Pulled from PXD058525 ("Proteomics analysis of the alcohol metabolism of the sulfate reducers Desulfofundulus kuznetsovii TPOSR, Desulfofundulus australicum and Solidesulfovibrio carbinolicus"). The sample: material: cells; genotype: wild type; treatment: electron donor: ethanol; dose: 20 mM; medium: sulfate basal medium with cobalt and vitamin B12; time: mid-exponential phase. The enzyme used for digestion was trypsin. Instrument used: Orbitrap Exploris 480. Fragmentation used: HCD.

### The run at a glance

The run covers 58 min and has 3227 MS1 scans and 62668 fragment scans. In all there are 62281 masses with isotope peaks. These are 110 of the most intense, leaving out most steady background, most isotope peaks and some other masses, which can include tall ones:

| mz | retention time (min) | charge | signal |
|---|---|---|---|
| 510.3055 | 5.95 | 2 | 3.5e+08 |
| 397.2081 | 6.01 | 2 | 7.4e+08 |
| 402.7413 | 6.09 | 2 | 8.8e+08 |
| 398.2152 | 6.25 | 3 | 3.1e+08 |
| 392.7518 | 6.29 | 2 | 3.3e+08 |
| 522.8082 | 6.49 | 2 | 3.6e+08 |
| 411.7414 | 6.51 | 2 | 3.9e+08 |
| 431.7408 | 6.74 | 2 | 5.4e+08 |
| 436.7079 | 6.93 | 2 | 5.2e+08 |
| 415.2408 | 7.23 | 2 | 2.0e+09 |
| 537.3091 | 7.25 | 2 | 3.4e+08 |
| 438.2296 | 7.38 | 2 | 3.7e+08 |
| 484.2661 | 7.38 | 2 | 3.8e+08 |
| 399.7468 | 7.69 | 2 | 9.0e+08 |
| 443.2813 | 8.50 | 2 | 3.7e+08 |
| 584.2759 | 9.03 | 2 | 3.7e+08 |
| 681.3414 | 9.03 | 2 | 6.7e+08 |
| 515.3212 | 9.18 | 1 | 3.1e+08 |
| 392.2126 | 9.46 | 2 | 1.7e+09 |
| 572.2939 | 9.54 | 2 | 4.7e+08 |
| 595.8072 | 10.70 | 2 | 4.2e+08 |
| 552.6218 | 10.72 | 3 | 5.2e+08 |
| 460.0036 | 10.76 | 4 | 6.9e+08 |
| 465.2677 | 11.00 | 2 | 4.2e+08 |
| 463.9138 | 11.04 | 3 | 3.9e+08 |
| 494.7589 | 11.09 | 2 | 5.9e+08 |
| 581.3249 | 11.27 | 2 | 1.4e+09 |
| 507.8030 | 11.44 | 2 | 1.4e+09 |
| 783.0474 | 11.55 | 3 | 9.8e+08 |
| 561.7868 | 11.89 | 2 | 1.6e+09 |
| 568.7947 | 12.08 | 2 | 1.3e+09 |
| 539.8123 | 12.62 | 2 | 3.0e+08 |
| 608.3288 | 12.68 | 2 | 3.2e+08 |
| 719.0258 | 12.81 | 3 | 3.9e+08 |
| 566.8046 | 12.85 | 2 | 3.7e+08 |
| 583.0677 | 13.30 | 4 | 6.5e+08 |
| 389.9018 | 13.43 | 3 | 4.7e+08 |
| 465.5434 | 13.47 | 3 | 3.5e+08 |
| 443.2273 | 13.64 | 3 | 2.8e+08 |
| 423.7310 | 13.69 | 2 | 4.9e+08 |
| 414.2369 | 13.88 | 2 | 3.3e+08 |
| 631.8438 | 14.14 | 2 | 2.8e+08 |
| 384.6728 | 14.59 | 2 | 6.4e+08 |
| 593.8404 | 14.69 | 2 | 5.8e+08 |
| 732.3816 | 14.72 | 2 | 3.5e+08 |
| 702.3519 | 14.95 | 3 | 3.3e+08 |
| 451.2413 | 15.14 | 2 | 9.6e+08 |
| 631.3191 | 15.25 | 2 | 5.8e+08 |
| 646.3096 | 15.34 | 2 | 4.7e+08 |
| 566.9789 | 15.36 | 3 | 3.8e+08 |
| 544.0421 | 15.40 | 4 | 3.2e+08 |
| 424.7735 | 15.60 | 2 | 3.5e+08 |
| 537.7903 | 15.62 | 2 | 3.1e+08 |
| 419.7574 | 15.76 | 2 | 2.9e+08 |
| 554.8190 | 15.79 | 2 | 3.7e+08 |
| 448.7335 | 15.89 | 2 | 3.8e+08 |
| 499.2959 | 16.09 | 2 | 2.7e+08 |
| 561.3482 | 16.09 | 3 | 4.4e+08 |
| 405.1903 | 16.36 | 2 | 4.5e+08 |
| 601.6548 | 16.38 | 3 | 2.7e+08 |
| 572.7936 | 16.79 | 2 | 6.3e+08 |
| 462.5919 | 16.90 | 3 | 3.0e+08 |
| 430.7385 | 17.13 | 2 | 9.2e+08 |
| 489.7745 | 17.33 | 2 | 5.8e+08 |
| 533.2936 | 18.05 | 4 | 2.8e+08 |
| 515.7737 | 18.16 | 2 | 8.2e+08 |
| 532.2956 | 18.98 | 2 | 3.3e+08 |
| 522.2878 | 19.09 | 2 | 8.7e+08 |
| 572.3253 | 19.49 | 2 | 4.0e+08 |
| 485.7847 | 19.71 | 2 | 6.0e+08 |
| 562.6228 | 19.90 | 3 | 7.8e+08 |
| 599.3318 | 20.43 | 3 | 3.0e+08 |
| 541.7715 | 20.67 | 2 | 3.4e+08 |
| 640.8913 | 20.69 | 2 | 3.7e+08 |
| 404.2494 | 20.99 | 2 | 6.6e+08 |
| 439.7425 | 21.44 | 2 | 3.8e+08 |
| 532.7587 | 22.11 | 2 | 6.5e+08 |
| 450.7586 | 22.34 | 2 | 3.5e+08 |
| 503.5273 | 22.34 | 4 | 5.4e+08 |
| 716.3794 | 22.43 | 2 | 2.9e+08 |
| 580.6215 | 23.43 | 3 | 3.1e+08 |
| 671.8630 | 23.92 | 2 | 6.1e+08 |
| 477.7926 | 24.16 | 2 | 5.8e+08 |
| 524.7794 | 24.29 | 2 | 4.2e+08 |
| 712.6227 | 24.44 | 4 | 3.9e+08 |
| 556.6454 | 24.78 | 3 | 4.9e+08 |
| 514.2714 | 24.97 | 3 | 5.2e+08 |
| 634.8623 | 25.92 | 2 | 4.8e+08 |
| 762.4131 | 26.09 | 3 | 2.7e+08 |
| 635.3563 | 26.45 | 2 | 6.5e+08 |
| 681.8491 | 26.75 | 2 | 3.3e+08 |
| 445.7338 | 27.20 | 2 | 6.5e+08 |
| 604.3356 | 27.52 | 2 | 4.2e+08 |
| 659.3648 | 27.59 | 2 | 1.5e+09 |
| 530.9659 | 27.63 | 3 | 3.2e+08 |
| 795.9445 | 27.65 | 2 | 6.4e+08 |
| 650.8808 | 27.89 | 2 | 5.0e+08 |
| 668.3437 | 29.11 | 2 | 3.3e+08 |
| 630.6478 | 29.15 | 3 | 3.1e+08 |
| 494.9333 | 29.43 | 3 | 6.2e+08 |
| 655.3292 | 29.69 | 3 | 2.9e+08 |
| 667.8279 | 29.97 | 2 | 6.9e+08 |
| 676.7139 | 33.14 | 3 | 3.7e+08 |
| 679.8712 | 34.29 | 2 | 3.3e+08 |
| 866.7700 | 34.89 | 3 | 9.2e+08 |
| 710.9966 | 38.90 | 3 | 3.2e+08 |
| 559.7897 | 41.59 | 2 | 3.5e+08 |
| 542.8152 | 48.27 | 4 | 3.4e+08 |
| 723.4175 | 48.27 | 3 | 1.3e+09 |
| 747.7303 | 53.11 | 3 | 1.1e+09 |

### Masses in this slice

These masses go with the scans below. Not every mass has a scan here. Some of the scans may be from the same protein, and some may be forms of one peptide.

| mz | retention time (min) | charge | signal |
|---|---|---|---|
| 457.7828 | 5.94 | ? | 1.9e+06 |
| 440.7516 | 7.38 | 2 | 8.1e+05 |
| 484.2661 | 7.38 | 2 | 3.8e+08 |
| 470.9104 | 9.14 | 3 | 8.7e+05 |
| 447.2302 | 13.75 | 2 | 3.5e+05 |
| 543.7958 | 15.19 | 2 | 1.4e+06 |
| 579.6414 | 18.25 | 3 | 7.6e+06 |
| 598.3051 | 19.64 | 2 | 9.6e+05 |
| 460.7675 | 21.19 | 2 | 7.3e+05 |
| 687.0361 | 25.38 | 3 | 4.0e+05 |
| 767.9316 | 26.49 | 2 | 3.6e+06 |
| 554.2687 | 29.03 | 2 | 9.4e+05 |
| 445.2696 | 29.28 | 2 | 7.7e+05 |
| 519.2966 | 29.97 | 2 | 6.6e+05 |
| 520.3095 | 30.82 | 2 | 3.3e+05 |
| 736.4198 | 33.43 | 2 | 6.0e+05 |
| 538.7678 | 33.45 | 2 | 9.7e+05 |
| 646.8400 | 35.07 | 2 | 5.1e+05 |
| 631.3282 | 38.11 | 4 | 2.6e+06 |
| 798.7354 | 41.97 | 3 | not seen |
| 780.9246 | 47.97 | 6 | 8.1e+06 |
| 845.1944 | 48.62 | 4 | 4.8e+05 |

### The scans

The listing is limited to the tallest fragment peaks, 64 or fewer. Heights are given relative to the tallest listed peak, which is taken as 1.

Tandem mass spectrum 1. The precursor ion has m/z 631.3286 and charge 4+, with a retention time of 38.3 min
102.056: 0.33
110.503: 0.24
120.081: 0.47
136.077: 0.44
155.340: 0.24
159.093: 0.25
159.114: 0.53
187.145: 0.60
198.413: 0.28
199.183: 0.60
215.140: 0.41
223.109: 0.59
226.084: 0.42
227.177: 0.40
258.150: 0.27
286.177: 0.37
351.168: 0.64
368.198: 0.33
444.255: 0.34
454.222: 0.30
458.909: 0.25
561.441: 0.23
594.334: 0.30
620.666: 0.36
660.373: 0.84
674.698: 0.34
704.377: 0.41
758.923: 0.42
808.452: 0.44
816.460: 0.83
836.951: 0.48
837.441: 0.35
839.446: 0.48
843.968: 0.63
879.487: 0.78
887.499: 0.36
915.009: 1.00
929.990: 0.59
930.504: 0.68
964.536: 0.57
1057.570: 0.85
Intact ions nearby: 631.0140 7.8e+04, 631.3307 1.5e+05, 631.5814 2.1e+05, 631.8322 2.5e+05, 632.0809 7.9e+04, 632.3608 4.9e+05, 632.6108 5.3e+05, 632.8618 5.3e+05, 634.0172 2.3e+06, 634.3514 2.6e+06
Assignments:
ion	m/z
a1	102.056
immonium F	120.081
immonium Y	136.077
b2-H2O	226.084
y8++	444.255
y5	660.373
y18+++	674.698
y7	816.460
y15++	836.951
y8	887.499
y17++	929.990
Best match: ENGLSYSVFMHGLTVAGVELDRK, 90%

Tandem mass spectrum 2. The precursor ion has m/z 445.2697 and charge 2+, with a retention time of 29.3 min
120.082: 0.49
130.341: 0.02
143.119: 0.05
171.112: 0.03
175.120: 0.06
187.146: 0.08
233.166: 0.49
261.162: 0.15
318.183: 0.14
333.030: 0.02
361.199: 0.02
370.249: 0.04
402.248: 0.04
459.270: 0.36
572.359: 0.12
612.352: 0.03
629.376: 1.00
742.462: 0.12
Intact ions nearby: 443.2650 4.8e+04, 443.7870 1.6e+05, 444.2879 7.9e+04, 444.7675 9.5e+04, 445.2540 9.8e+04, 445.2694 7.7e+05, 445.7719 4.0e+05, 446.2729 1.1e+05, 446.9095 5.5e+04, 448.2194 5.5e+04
Assignments:
ion	m/z
immonium F	120.082
internal-LG-CO	143.119
internal-LG	171.112
y1	175.120
a2	233.166
b2	261.162
b3	318.183
y4	402.248
y5	459.270
y6	572.359
y7-NH3	612.352
y7	629.376
y8	742.462
Best match: FLGIGGIGR, 99%

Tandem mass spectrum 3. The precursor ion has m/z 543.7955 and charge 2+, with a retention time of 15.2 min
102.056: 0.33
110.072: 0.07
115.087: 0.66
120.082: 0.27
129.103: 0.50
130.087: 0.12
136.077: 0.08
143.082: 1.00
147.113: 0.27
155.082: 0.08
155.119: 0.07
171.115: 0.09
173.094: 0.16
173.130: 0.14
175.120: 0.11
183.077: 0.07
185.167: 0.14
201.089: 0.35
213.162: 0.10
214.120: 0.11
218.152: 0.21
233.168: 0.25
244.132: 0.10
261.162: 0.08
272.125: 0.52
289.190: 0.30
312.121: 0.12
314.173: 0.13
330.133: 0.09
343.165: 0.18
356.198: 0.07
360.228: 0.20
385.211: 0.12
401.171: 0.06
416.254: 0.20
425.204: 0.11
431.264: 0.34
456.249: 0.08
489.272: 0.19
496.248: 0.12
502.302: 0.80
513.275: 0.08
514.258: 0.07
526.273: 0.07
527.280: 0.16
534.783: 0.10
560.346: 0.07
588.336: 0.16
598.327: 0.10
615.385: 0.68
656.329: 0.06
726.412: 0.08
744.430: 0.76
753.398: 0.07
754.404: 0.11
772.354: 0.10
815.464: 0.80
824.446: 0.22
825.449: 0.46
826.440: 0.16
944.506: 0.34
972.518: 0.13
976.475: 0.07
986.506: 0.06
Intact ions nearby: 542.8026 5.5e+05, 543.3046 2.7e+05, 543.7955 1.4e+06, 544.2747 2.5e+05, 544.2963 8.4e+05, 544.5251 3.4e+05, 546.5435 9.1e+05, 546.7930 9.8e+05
Assignments:
ion	m/z
immonium E	102.056
a2	115.087
y1-H2O	129.103
y1-NH3	130.087
b2	143.082
y1	147.113
internal-AE-CO	173.094
internal-AE-H2O	183.077
internal-AE	201.089
internal-AAA	214.120
y2	218.152
a3	244.132
b3	272.125
y3	289.190
internal-EAE-H2O	312.121
internal-AEL	314.173
internal-EAE	330.133
b4	343.165
y4	360.228
internal-AELA	385.211
internal-AEAE	401.171
y5	431.264
y6	502.302
prec-H2O++	534.783
y7	615.385
b7	656.329
y8-H2O	726.412
y8	744.430
y9	815.464
y10	944.506
Best match: AAEAELAAAAAK, 99%

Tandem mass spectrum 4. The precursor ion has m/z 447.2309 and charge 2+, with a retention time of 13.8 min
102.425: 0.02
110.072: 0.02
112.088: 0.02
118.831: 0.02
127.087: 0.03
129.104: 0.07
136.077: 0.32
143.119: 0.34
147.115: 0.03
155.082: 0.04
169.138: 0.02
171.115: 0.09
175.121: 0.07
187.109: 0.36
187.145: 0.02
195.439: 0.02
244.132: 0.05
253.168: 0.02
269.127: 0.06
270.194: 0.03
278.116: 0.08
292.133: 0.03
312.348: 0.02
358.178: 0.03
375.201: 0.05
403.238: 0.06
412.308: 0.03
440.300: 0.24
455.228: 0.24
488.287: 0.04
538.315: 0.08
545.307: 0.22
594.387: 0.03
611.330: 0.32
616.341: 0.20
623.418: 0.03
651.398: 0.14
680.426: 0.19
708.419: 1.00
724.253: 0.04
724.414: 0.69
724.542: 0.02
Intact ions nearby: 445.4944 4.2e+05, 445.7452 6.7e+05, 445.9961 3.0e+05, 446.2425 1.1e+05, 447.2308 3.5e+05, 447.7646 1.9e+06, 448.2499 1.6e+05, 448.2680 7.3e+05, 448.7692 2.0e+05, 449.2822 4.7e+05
Assignments:
ion	m/z
immonium R-NH3	112.088
immonium Y	136.077
y1	175.121
b3	278.116
y3-NH3	358.178
y3	375.201
y4	488.287
y5	545.307
y6	616.341
Best match: GGYAGLAER, 99%
Apparently also in the isolation window: GLIRPGGGPA/2 at m/z 447.76, with b2 171.115, y2 187.109, y3 244.132, b4 440.300, y6 455.228, y7 611.330, b7 651.398, b8 708.419, y8 724.414

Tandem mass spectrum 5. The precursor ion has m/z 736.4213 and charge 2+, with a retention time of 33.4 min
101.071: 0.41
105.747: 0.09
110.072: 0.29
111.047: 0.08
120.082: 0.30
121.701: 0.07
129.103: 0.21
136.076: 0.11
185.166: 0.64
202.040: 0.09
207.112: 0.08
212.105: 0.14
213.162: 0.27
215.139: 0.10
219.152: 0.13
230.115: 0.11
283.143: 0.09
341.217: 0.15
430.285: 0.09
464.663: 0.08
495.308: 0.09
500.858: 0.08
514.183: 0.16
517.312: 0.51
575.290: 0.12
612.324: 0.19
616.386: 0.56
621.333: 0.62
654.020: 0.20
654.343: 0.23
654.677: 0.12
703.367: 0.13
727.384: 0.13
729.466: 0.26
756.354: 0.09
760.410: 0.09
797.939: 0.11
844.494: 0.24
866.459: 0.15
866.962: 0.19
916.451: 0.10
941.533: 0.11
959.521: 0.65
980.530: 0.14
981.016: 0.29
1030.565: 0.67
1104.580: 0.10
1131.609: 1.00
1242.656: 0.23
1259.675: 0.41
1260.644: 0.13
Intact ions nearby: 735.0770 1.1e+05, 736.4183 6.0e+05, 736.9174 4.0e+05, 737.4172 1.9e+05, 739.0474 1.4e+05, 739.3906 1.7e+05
Assignments:
ion	m/z
immonium Q	101.071
a2	185.166
internal-QT-H2O	212.105
b2	213.162
internal-QT	230.115
b3	341.217
y4	430.285
y5	517.312
y6	616.386
y12-H2O++	621.333
y7	729.466
y8	844.494
y9	959.521
y10	1030.565
y11	1131.609
y12-NH3	1242.656
y12	1259.675
Best match: LVQTADDIVSALAR, 90%

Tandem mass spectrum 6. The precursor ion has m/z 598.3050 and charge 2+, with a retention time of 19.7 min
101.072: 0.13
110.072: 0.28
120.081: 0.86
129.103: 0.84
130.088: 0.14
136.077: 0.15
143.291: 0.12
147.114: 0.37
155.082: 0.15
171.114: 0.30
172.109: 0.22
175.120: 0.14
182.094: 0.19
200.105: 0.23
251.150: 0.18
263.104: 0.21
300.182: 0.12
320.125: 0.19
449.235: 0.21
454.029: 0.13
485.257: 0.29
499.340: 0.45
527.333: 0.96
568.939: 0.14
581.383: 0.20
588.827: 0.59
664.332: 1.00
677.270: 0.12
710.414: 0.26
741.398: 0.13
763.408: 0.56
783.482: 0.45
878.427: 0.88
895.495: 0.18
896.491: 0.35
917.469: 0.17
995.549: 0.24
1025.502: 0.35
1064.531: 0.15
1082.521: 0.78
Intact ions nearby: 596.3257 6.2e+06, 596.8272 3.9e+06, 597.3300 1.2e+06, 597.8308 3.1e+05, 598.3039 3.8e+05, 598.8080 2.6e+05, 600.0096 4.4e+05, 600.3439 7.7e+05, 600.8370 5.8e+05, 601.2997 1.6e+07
Assignments:
ion	m/z
immonium Q	101.072
immonium F	120.081
y1-H2O	129.103
y1-NH3	130.088
y1	147.114
b2	171.114
internal-FD	263.104
internal-GFD	320.125
y5	449.235
y7	664.332
y8	763.408
y9	878.427
y10	1025.502
y11	1082.521
Best match: IGFDVSQTGSGK, 99%

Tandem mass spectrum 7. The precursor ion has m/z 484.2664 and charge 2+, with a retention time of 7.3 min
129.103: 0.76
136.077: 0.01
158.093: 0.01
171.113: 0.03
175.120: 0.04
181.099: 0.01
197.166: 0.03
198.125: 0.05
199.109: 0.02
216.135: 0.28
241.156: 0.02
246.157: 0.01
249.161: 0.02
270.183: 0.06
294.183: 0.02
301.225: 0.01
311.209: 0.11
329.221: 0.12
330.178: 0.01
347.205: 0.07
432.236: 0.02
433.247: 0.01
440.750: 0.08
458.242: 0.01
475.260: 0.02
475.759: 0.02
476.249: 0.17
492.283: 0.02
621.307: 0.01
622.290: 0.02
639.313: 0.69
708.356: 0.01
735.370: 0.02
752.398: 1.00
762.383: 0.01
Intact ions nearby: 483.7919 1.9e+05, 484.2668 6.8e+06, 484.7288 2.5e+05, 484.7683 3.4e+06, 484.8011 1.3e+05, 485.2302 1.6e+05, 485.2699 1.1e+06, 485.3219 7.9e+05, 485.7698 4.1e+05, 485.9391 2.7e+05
Assignments:
ion	m/z
immonium Y	136.077
y1-NH3	158.093
y1	175.120
b2-H2O	198.125
b2-NH3	199.109
b2	216.135
y2	246.157
a3	301.225
b3-H2O	311.209
b3	329.221
y3-NH3	330.178
y3	347.205
y7-NH3++	432.236
y7++	440.750
y4-H2O	458.242
prec-H2O++	475.260
prec-H2O++ isotope	475.759
y4	476.249
b4	492.283
y5-H2O	621.307
y5-NH3	622.290
y5	639.313
y6-NH3	735.370
y6	752.398
Best match: SKLYETAR, 99%

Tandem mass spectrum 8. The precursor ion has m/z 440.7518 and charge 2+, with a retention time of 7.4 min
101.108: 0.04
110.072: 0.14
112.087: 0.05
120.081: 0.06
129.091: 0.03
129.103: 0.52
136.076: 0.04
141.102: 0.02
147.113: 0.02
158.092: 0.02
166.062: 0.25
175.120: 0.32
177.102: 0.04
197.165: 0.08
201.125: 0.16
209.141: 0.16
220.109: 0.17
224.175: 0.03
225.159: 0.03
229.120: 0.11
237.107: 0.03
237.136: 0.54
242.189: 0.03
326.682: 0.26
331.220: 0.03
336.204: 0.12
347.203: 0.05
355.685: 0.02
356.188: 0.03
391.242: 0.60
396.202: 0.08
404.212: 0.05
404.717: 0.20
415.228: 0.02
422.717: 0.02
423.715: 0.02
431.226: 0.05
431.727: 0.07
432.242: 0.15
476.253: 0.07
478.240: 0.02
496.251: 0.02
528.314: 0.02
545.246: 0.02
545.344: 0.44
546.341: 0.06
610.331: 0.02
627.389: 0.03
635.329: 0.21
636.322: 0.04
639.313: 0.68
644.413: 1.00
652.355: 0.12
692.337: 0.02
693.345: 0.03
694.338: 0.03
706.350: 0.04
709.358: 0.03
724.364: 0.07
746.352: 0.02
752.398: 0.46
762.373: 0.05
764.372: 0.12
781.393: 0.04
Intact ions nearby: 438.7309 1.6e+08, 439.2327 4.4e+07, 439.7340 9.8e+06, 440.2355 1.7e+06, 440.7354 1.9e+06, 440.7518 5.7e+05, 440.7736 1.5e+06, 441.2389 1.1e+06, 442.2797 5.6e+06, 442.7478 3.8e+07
Against scan 7, this peptide measures about 87.03 Da lighter. The two peak together, so the shorter may have broken off the longer in the ion source. Recurring here: scan 7's y1, y3, y4, y5 and y6. Shifted by that mass: that scan's b3 to 242.189 (b2 here).
Assignments:
ion	m/z
a1	101.108
immonium R-NH3	112.087
immonium Y	136.076
y1-NH3	158.092
y1	175.120
b2-H2O	224.175
b2-NH3	225.159
b2	242.189
y3	347.203
prec-NH3++	432.242
y4	476.253
b5	635.329
y5	639.313
y6	752.398
Best match: KLYETAR, 99%

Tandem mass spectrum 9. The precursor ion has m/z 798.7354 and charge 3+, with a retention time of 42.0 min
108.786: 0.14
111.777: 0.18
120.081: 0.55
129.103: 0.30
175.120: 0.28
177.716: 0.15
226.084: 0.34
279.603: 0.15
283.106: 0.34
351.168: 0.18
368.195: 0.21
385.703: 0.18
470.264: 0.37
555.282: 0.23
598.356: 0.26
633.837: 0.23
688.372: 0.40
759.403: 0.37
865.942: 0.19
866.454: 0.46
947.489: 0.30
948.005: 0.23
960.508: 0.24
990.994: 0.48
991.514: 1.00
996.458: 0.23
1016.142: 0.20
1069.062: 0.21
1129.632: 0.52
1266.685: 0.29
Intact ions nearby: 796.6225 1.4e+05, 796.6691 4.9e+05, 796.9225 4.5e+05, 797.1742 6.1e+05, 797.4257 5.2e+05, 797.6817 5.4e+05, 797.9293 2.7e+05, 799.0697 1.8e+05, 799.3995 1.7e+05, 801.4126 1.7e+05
Compared with scan 1, this peptide measures about 128.10 Da lighter. Shifted by that mass, divided by the ion's charge: that scan's y7 to 688.372 (y6 here), y8 to 759.403 (y7 here), y17++ to 865.942 (y16++ here).
Assignments:
ion	m/z
immonium F	120.081
y1	175.120
b2-H2O	226.084
b3-H2O	283.106
y12++	633.837
y6	688.372
y7	759.403
y16++	865.942
y17++	947.489
y18++	990.994
y11	1129.632
y12	1266.685
Best match: ENGLSYSVFMHGLTVAGVELDR, 90%

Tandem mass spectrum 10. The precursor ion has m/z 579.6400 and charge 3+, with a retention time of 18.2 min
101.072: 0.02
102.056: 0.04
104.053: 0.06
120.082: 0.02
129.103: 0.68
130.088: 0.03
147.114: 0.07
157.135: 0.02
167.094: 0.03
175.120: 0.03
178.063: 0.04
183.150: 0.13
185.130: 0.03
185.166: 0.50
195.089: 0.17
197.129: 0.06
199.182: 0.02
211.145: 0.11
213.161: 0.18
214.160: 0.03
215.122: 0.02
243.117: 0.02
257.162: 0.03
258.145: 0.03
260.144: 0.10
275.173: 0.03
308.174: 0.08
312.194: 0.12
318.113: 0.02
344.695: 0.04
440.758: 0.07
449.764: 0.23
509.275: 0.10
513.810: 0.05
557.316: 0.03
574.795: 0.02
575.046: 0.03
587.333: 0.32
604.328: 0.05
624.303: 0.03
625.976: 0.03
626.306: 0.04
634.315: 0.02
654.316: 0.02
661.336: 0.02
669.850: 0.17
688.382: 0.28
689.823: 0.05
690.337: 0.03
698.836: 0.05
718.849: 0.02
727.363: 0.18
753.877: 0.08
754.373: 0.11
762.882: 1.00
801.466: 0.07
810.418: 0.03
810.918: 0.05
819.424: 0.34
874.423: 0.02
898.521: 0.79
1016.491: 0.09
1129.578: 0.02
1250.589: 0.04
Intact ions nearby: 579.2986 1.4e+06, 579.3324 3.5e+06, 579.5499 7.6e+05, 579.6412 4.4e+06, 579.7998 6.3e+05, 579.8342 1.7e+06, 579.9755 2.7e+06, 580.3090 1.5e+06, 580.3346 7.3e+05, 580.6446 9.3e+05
Assignments:
ion	m/z
immonium Q	101.072
immonium E	102.056
immonium M	104.053
immonium F	120.082
y1-H2O	129.103
y1-NH3	130.088
y1	147.114
internal-LA-CO	157.135
internal-LA	185.130
a2	185.166
b2	213.161
y2-H2O	257.162
y2-NH3	258.145
y2	275.173
internal-ADM	318.113
y4	509.275
b10++	557.316
y10++	604.328
y5	624.303
y11-NH3++	661.336
y11++	669.850
y12-NH3++	718.849
y12++	727.363
y13-H2O++	753.877
y13-NH3++	754.373
y13++	762.882
y14-H2O++	810.418
y14-NH3++	810.918
y14++	819.424
Best match: VLADMAVREKDSFQK, 99%
Apparently also in the isolation window: MKPITPAPFR/2 at m/z 579.33, with y1 175.120, b2 260.144, y5 587.333, y6 688.382, y7 801.466, y8 898.521

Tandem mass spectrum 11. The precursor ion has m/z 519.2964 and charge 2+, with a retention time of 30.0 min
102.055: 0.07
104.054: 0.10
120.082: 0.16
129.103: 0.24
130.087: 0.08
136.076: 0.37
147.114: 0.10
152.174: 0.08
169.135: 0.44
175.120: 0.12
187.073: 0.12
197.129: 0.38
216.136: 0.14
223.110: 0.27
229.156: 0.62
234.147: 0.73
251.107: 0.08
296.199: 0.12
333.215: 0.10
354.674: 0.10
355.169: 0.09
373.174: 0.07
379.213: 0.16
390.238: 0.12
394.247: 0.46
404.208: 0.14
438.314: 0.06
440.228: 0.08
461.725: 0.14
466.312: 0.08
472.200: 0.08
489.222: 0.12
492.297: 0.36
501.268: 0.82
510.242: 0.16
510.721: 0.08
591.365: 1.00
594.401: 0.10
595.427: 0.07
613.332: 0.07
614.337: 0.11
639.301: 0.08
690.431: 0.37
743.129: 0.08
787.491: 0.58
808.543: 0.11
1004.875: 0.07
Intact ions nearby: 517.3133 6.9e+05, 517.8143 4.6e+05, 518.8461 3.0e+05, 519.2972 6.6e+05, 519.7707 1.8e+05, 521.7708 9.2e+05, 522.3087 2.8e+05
Assignments:
ion	m/z
immonium F	120.082
immonium Y	136.076
y1	175.120
a2	223.110
b2	251.107
internal-PVV	296.199
y3	379.213
y7++	394.247
y4	492.297
y5	591.365
y6	690.431
y7	787.491
Best match: YSPVVLFGR, 99%

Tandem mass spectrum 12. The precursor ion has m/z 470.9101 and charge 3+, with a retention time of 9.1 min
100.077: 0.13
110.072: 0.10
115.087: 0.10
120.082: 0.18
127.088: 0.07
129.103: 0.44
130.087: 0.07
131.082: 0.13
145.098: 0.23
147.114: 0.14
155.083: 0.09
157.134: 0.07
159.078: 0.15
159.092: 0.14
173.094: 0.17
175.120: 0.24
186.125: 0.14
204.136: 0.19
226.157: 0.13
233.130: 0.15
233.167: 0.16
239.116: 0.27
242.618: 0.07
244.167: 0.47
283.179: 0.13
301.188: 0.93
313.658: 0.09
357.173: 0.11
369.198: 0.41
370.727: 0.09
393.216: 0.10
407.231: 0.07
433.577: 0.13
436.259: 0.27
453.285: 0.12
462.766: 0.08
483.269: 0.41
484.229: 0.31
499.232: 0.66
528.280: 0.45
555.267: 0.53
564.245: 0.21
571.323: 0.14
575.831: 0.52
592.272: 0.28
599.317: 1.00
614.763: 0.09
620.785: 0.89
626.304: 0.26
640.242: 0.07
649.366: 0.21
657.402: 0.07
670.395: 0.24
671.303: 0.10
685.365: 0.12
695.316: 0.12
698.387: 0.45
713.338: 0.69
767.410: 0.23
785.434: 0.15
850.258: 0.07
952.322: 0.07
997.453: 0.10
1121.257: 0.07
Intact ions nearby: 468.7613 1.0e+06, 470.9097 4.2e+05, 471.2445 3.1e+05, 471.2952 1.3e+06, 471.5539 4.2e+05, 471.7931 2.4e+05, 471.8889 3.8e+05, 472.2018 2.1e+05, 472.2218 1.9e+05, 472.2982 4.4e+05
Assignments:
ion	m/z
immonium H	110.072
b2-NH3++	127.088
y1	175.120
y4++	242.618
y6++	313.658
y7++	357.173
y3	369.198
b7++	393.216
y4	484.229
b4	528.280
y5	555.267
a5	571.323
b5	599.317
y6	626.304
a6	670.395
b6	698.387
y7	713.338
b7-H2O	767.410
Best match: RLEEAVSAADGHR, 99%

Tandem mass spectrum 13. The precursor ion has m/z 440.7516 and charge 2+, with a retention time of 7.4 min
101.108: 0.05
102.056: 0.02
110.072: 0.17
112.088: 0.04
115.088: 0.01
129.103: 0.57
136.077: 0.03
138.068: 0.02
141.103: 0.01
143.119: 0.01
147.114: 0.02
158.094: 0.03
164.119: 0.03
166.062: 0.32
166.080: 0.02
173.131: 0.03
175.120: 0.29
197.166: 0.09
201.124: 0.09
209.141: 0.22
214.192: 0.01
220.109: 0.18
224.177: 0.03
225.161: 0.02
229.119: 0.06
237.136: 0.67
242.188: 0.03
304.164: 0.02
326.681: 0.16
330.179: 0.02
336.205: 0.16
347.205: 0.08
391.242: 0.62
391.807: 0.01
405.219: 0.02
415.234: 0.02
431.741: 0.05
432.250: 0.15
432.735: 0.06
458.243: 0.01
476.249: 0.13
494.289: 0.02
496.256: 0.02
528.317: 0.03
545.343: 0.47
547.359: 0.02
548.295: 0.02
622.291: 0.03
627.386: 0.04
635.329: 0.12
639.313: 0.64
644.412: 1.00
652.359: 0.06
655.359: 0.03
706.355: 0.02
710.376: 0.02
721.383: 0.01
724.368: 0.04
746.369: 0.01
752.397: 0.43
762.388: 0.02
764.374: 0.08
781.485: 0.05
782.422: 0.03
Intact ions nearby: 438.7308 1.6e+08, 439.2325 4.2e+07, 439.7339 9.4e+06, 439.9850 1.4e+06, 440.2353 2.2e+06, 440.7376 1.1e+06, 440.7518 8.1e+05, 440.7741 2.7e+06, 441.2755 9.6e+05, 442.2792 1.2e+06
The same precursor as scan 8 and at about the same time. The peaks in common include scan 8's b2, y1, y3, y4, y5 and y6.
Assignments:
ion	m/z
a1	101.108
immonium E	102.056
immonium R-NH3	112.088
immonium Y	136.077
y1-NH3	158.094
y1	175.120
a2	214.192
b2-H2O	224.177
b2-NH3	225.161
b2	242.188
y3-NH3	330.179
y3	347.205
prec-H2O++	431.741
y4-H2O	458.243
y4	476.249
y5-NH3	622.291
y5	639.313
y6	752.397
Best match: KLYETAR, 99%

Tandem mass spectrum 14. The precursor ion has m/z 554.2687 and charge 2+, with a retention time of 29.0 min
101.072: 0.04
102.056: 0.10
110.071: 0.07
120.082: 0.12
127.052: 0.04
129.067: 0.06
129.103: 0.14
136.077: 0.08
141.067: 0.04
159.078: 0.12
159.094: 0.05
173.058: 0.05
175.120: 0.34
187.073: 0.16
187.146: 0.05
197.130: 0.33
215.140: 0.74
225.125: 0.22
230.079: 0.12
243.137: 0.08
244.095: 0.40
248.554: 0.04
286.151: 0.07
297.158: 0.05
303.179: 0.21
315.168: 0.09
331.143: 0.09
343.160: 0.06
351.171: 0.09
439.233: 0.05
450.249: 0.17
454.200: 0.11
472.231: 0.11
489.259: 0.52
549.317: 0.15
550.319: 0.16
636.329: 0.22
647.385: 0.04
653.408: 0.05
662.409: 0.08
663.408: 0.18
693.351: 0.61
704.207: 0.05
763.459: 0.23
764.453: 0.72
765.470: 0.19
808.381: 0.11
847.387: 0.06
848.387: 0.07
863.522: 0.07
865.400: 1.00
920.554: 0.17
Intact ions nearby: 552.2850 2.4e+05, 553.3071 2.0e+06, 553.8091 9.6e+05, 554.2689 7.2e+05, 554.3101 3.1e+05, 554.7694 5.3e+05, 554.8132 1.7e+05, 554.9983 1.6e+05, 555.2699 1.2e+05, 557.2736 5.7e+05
Assignments:
ion	m/z
immonium Q	101.072
a1	102.056
immonium F	120.082
immonium W	159.094
internal-GD	173.058
y1	175.120
a2	215.140
b2-H2O	225.125
internal-GDG	230.079
b2	243.137
y2-NH3	286.151
y2	303.179
b5-H2O	454.200
y3-NH3	472.231
y3	489.259
y4	636.329
y5	693.351
y6	808.381
y7-H2O	847.387
y7-H2O isotope	848.387
y7	865.400
Best match: ELGDGFWQR, 99%

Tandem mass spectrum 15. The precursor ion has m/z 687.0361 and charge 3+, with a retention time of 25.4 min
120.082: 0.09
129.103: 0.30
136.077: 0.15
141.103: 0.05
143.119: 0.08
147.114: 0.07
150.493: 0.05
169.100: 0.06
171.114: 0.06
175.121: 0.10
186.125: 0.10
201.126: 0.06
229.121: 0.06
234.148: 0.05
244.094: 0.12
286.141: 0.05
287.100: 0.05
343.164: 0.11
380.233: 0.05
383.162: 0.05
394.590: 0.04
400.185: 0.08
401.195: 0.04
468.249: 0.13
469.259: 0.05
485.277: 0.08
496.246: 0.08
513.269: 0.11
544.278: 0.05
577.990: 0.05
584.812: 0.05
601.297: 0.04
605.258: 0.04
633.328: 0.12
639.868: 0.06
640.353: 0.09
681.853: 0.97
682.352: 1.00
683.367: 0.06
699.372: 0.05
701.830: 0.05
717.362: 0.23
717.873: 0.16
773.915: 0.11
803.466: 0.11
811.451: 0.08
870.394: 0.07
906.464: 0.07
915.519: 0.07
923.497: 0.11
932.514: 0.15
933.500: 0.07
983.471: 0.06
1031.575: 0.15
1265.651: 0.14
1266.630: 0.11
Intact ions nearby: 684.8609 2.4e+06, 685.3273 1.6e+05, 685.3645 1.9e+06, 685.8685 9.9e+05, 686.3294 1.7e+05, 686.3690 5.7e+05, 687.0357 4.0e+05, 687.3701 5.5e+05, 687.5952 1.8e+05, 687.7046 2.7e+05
Assignments:
ion	m/z
a2	143.119
b2	171.114
y1	175.121
b3	286.141
internal-GDN	287.100
internal-DNI	343.164
internal-PPGK	380.233
b4-NH3	383.162
b4	400.185
a5	485.277
b5-NH3	496.246
b5	513.269
y11++	633.328
y12++	681.853
y12++ isotope	682.352
y13++	717.362
y14++	773.915
y7	870.394
y8	983.471
y11	1265.651
Best match: LGDNIIAPPGKIDDAAHWR, 99%

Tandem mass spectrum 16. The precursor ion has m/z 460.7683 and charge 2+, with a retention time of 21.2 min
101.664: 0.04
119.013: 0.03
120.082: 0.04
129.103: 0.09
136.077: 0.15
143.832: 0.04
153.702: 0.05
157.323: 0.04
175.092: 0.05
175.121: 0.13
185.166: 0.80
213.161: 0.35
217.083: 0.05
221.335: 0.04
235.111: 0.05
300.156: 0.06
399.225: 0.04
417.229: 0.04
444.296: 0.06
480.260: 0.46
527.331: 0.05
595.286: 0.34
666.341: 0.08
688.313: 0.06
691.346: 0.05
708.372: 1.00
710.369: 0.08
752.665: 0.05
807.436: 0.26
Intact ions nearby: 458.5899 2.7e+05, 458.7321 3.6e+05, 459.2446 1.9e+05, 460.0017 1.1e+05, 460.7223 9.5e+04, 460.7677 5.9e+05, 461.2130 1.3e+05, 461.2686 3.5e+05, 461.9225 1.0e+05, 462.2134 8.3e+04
Assignments:
ion	m/z
immonium Y	136.077
y1	175.121
a2	185.166
b2	213.161
internal-AY	235.111
internal-LDA	300.156
internal-VLDA	399.225
y4	480.260
y5	595.286
y6-NH3	691.346
y6	708.372
y7	807.436
Best match: IVLDAYAR, 90%

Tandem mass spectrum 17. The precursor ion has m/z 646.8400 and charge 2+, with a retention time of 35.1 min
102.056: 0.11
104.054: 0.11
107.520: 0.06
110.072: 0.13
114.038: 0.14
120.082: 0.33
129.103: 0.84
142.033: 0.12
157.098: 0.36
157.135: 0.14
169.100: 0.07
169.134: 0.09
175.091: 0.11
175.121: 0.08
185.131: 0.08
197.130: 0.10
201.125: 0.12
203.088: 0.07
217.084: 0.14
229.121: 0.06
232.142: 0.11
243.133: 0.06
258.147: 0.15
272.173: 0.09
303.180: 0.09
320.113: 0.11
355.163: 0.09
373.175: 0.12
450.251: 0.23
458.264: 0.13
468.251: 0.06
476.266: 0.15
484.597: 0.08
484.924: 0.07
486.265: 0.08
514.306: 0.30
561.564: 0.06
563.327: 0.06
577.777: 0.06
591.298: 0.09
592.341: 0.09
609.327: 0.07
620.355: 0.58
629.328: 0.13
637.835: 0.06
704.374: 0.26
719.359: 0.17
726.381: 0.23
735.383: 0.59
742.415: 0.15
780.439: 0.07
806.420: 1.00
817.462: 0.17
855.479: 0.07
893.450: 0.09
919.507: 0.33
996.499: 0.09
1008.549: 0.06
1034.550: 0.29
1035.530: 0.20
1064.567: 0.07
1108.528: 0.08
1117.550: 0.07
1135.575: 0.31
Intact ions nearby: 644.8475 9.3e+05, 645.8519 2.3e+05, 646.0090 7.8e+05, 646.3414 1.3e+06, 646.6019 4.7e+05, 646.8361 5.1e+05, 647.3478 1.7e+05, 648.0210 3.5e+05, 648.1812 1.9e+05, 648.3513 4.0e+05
Assignments:
ion	m/z
immonium F	120.082
a2	129.103
b2	157.098
internal-LA-CO	157.135
y1	175.121
internal-LA	185.131
internal-VT	201.125
internal-TD	217.084
internal-DL	229.121
y2	232.142
b3	258.147
y3	303.180
b4-H2O	355.163
b4	373.175
y4	450.251
a5	458.264
b5-H2O	468.251
b5	486.265
y6	620.355
y7	735.383
y8	806.420
y9	919.507
b12	1117.550
y11	1135.575
Best match: GVTDLADGLFAGR isolated at M+1, 99%

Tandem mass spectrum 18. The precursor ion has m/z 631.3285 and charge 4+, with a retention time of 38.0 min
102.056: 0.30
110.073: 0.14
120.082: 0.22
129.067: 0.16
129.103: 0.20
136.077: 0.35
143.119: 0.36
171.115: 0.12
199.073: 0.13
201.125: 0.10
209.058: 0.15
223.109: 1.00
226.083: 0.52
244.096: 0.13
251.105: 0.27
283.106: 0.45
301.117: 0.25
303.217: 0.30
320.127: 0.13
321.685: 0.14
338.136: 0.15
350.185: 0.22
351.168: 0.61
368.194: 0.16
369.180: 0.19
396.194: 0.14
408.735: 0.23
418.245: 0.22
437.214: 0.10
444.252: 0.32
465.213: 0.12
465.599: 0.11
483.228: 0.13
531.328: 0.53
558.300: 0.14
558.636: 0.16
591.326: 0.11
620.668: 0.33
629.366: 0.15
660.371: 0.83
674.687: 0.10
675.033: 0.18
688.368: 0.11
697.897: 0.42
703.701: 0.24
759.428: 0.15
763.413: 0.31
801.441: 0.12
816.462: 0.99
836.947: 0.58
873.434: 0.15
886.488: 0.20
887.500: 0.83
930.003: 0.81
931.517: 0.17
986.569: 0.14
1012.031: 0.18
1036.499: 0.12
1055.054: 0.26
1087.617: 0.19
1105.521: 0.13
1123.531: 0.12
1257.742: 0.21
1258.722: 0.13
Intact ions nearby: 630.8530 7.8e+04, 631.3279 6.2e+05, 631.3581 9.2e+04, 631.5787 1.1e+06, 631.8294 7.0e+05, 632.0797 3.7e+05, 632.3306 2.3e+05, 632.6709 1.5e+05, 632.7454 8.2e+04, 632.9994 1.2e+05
Same precursor as scan 1 and at about the same time. Shared peaks include scan 1's y5, y7, y8, y8++, y15++, y17++ and y18+++.
Assignments:
ion	m/z
a1	102.056
immonium H	110.073
immonium F	120.082
internal-AG	129.067
y1-H2O	129.103
immonium Y	136.077
internal-GL-CO	143.119
internal-GL	171.115
internal-LS	201.125
internal-SY-CO	223.109
b2-H2O	226.083
b2	244.096
internal-SY	251.105
b3-H2O	283.106
b3	301.117
y2	303.217
internal-SYS-H2O	320.127
y5-H2O++	321.685
internal-SYS	338.136
b4-H2O	396.194
y7++	408.735
y3	418.245
y8++	444.252
y13+++	465.599
b5-H2O	483.228
y4	531.328
y15+++	558.300
y15+++ isotope	558.636
y16+++	591.326
y12++	629.366
y5	660.371
y18+++	674.687
y13++	697.897
y19+++	703.701
y6	759.428
y14++	763.413
y7	816.462
y15++	836.947
b17-H2O++	873.434
y16++	886.488
y8	887.500
y17++	930.003
y9	986.569
y19++	1055.054
y10	1087.617
y12	1257.742
Best match: ENGLSYSVFMHGLTVAGVELDRK, 99%

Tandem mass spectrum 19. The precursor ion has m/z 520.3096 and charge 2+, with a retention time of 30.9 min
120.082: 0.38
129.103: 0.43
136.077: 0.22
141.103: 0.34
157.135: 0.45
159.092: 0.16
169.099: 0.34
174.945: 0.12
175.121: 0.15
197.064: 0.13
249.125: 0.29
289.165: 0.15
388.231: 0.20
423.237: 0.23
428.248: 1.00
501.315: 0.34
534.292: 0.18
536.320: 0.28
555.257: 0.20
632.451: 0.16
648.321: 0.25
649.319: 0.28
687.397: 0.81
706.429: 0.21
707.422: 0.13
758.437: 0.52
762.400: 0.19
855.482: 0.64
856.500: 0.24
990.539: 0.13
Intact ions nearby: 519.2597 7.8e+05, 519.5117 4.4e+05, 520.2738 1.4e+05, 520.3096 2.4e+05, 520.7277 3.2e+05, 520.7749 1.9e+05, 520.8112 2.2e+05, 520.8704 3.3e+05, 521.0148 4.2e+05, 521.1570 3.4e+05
Assignments:
ion	m/z
internal-PA-CO	141.103
a2	157.135
immonium W	159.092
internal-PA	169.099
y1	175.121
y2	289.165
y3	388.231
y7++	428.248
y4	501.315
y5	687.397
y6	758.437
y7	855.482
Best match: ALPAWLVNR, 99%

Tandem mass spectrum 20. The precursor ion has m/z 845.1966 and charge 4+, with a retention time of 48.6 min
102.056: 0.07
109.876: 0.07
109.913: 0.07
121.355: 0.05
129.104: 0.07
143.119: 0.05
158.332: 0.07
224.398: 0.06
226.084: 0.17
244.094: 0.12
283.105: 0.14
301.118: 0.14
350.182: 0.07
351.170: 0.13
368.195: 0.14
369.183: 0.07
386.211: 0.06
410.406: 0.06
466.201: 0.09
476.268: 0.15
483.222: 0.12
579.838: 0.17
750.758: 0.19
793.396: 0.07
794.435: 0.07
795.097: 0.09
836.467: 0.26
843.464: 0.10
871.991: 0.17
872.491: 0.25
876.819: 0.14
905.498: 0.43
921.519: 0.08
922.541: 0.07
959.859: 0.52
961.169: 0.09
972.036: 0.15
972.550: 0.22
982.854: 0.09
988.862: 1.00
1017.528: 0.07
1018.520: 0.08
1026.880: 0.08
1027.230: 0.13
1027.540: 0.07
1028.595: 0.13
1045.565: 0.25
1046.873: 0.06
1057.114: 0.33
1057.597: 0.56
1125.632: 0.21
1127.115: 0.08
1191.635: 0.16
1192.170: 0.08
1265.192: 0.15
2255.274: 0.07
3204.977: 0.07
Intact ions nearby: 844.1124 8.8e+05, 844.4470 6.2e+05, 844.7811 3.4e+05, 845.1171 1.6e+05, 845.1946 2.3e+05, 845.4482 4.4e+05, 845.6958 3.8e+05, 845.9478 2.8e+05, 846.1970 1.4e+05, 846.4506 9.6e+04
Against scan 18, this peptide measures about 855.47 Da heavier. Shared peaks include scan 18's b2 and b3. Moved by the same mass, divided by the ion's charge: scan 18's y7++ to 836.467 (y15++ here), y8++ to 871.991 (y16++ here), y12++ to 1057.114 (y20++ here), y13++ to 1125.632 (y21++ here), y13+++ to 750.758 (y21+++ here).
Assignments:
ion	m/z
a1	102.056
b2-H2O	226.084
b2	244.094
b3-H2O	283.105
b3	301.118
y4	476.268
b5-H2O	483.222
y10++	579.838
y21+++	750.758
y22+++	794.435
y15++	836.467
y23+++	843.464
y16++	871.991
y16++ isotope	872.491
y25+++	905.498
y17++	921.519
y26+++	959.859
y18++	972.036
y27+++	988.862
y19++	1028.595
y29+++	1045.565
y20++	1057.114
y21++	1125.632
Best match: ENGLSYSVFMHGLTVAGVELDRKVLADMAVR, 99%

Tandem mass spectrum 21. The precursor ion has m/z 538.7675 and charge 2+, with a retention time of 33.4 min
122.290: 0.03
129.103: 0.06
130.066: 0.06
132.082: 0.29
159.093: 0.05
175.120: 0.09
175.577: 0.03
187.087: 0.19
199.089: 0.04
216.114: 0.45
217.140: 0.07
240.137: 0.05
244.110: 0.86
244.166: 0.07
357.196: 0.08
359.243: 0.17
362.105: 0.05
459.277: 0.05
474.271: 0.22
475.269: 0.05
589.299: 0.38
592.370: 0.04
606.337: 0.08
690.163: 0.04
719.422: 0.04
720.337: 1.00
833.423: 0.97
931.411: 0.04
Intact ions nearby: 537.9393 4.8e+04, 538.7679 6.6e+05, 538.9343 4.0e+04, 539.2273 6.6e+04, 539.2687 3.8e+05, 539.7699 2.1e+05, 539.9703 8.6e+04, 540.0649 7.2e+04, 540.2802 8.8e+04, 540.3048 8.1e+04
Assignments:
ion	m/z
immonium W	159.093
y1	175.120
a2	216.114
b2	244.110
b3	357.196
y3	359.243
internal-MDD	362.105
y4	474.271
y5	589.299
y6	720.337
y7	833.423
Best match: GWLMDDLAR, 99%

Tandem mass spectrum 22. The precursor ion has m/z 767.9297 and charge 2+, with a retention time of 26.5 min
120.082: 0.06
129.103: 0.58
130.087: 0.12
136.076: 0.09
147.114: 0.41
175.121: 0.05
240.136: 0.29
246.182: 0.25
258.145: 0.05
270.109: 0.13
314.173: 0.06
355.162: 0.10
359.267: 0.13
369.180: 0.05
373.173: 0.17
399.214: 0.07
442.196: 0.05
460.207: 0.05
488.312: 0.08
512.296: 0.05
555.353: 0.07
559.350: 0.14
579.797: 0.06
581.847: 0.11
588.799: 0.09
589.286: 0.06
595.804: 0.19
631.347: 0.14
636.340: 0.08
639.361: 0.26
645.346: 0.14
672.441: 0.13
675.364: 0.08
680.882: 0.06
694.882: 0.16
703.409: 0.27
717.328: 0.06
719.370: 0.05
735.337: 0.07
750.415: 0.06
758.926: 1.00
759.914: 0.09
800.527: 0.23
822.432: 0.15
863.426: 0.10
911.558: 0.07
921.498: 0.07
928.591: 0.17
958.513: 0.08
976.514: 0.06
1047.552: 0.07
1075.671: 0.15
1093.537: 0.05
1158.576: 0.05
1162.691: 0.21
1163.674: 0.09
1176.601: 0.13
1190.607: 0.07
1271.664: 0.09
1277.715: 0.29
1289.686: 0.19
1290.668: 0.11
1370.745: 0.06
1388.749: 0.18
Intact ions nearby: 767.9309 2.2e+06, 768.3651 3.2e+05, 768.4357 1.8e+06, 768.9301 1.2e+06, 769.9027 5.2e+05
Assignments:
ion	m/z
immonium F	120.082
y1-H2O	129.103
y1-NH3	130.087
y1	147.114
b2-H2O	240.136
y2	246.182
b2	258.145
internal-LAE	314.173
b3-H2O	355.162
y3	359.267
b3	373.173
b4-H2O	442.196
b4	460.207
y4	488.312
y5	559.350
b10-H2O++	579.797
y10++	581.847
b10++	588.799
b11-H2O++	636.340
y11++	639.361
b11++	645.346
y6	672.441
b12++	694.882
y12++	703.409
b6-H2O	717.328
b6	735.337
prec-H2O++	758.926
y7	800.527
b7	863.426
y8-NH3	911.558
y8	928.591
b8-H2O	958.513
b8	976.514
b9	1047.552
y9	1075.671
b10-H2O	1158.576
y10	1162.691
b10	1176.601
b11-H2O	1271.664
y11	1277.715
b11	1289.686
b12-H2O	1370.745
b12	1388.749
Best match: EKDSFQKLAELVK, 99%

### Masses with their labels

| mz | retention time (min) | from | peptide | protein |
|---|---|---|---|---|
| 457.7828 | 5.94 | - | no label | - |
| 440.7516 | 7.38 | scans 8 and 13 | KLYETAR | rplT |
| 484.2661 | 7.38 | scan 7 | SKLYETAR | rplT |
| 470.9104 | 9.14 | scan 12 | RLEEAVSAADGHR | Tfp pilus assembly protein PilF (A0A4P6HLI1) |
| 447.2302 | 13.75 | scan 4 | GGYAGLAER | Phosphohydrolase (A0A4P6HNB1) |
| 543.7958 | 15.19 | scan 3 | AAEAELAAAAAK | dprA |
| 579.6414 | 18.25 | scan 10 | VLADMAVREKDSFQK | rplT |
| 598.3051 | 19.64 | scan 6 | IGFDVSQTGSGK | Glycosyltransferase family 1 protein (A0A4P6HRJ3) |
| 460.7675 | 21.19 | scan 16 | IVLDAYAR | Glycosyltransferase family 1 protein (A0A4P6HRJ3) |
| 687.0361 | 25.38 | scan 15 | LGDNIIAPPGKIDDAAHWR | Pilus assembly protein PilZ (A0A4P6HMP5) |
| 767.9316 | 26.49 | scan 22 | EKDSFQKLAELVK | rplT |
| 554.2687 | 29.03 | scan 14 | ELGDGFWQR | Phosphohydrolase (A0A4P6HNB1) |
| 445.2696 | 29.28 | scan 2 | FLGIGGIGR | Tfp pilus assembly protein PilF (A0A4P6HLI1) |
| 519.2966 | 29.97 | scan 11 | YSPVVLFGR | Phosphohydrolase (A0A4P6HNB1) |
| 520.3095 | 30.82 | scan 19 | ALPAWLVNR | Pilus assembly protein PilZ (A0A4P6HMP5) |
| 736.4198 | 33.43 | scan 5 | LVQTADDIVSALAR | dprA |
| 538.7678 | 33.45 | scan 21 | GWLMDDLAR | Glycosyltransferase family 1 protein (A0A4P6HRJ3) |
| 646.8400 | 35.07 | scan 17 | GVTDLADGLFAGR isolated at M+1 | Phosphohydrolase (A0A4P6HNB1) |
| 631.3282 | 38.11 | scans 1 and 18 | ENGLSYSVFMHGLTVAGVELDRK | rplT |
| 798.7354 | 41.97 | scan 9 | ENGLSYSVFMHGLTVAGVELDR | rplT |
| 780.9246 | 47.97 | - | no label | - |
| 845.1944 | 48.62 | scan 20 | ENGLSYSVFMHGLTVAGVELDRKVLADMAVR | rplT |

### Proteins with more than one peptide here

- Scans 1, 7, 8, 9, 10, 13, 18, 20 and 22: 7 peptides of Large ribosomal subunit protein bL20 (rplT, A0A4P6HPH7, Solidesulfovibrio carbinolicus). These scans cover residues 28-35 and 70-113 of its 117 residues.
- Scans 2 and 12: 2 peptides of Tfp pilus assembly protein PilF (C3Y92_11690, A0A4P6HLI1, Solidesulfovibrio carbinolicus). These scans cover residues 29-37 and 99-111 of its 284 residues.
- Scans 3 and 5: 2 peptides of DNA-protecting protein DprA (dprA, A0A4P6HL29, Solidesulfovibrio carbinolicus). These scans cover residues 83-94 and 295-308 of its 464 residues.
- Scans 4, 11, 14 and 17: 4 peptides of Phosphohydrolase (C3Y92_13850, A0A4P6HNB1, Solidesulfovibrio carbinolicus). These scans cover residues 115-123, 185-197, 307-315 and 400-408 of its 419 residues.
- Scans 6, 16 and 21: 3 peptides of Glycosyltransferase family 1 protein (C3Y92_12080, A0A4P6HRJ3, Solidesulfovibrio carbinolicus). These scans cover residues 3-14, 242-250 and 368-375 of its 384 residues.
- Scans 15 and 19: 2 peptides of Pilus assembly protein PilZ (C3Y92_15235, A0A4P6HMP5, Solidesulfovibrio carbinolicus). These scans cover residues 71-79 and 158-176 of its 595 residues.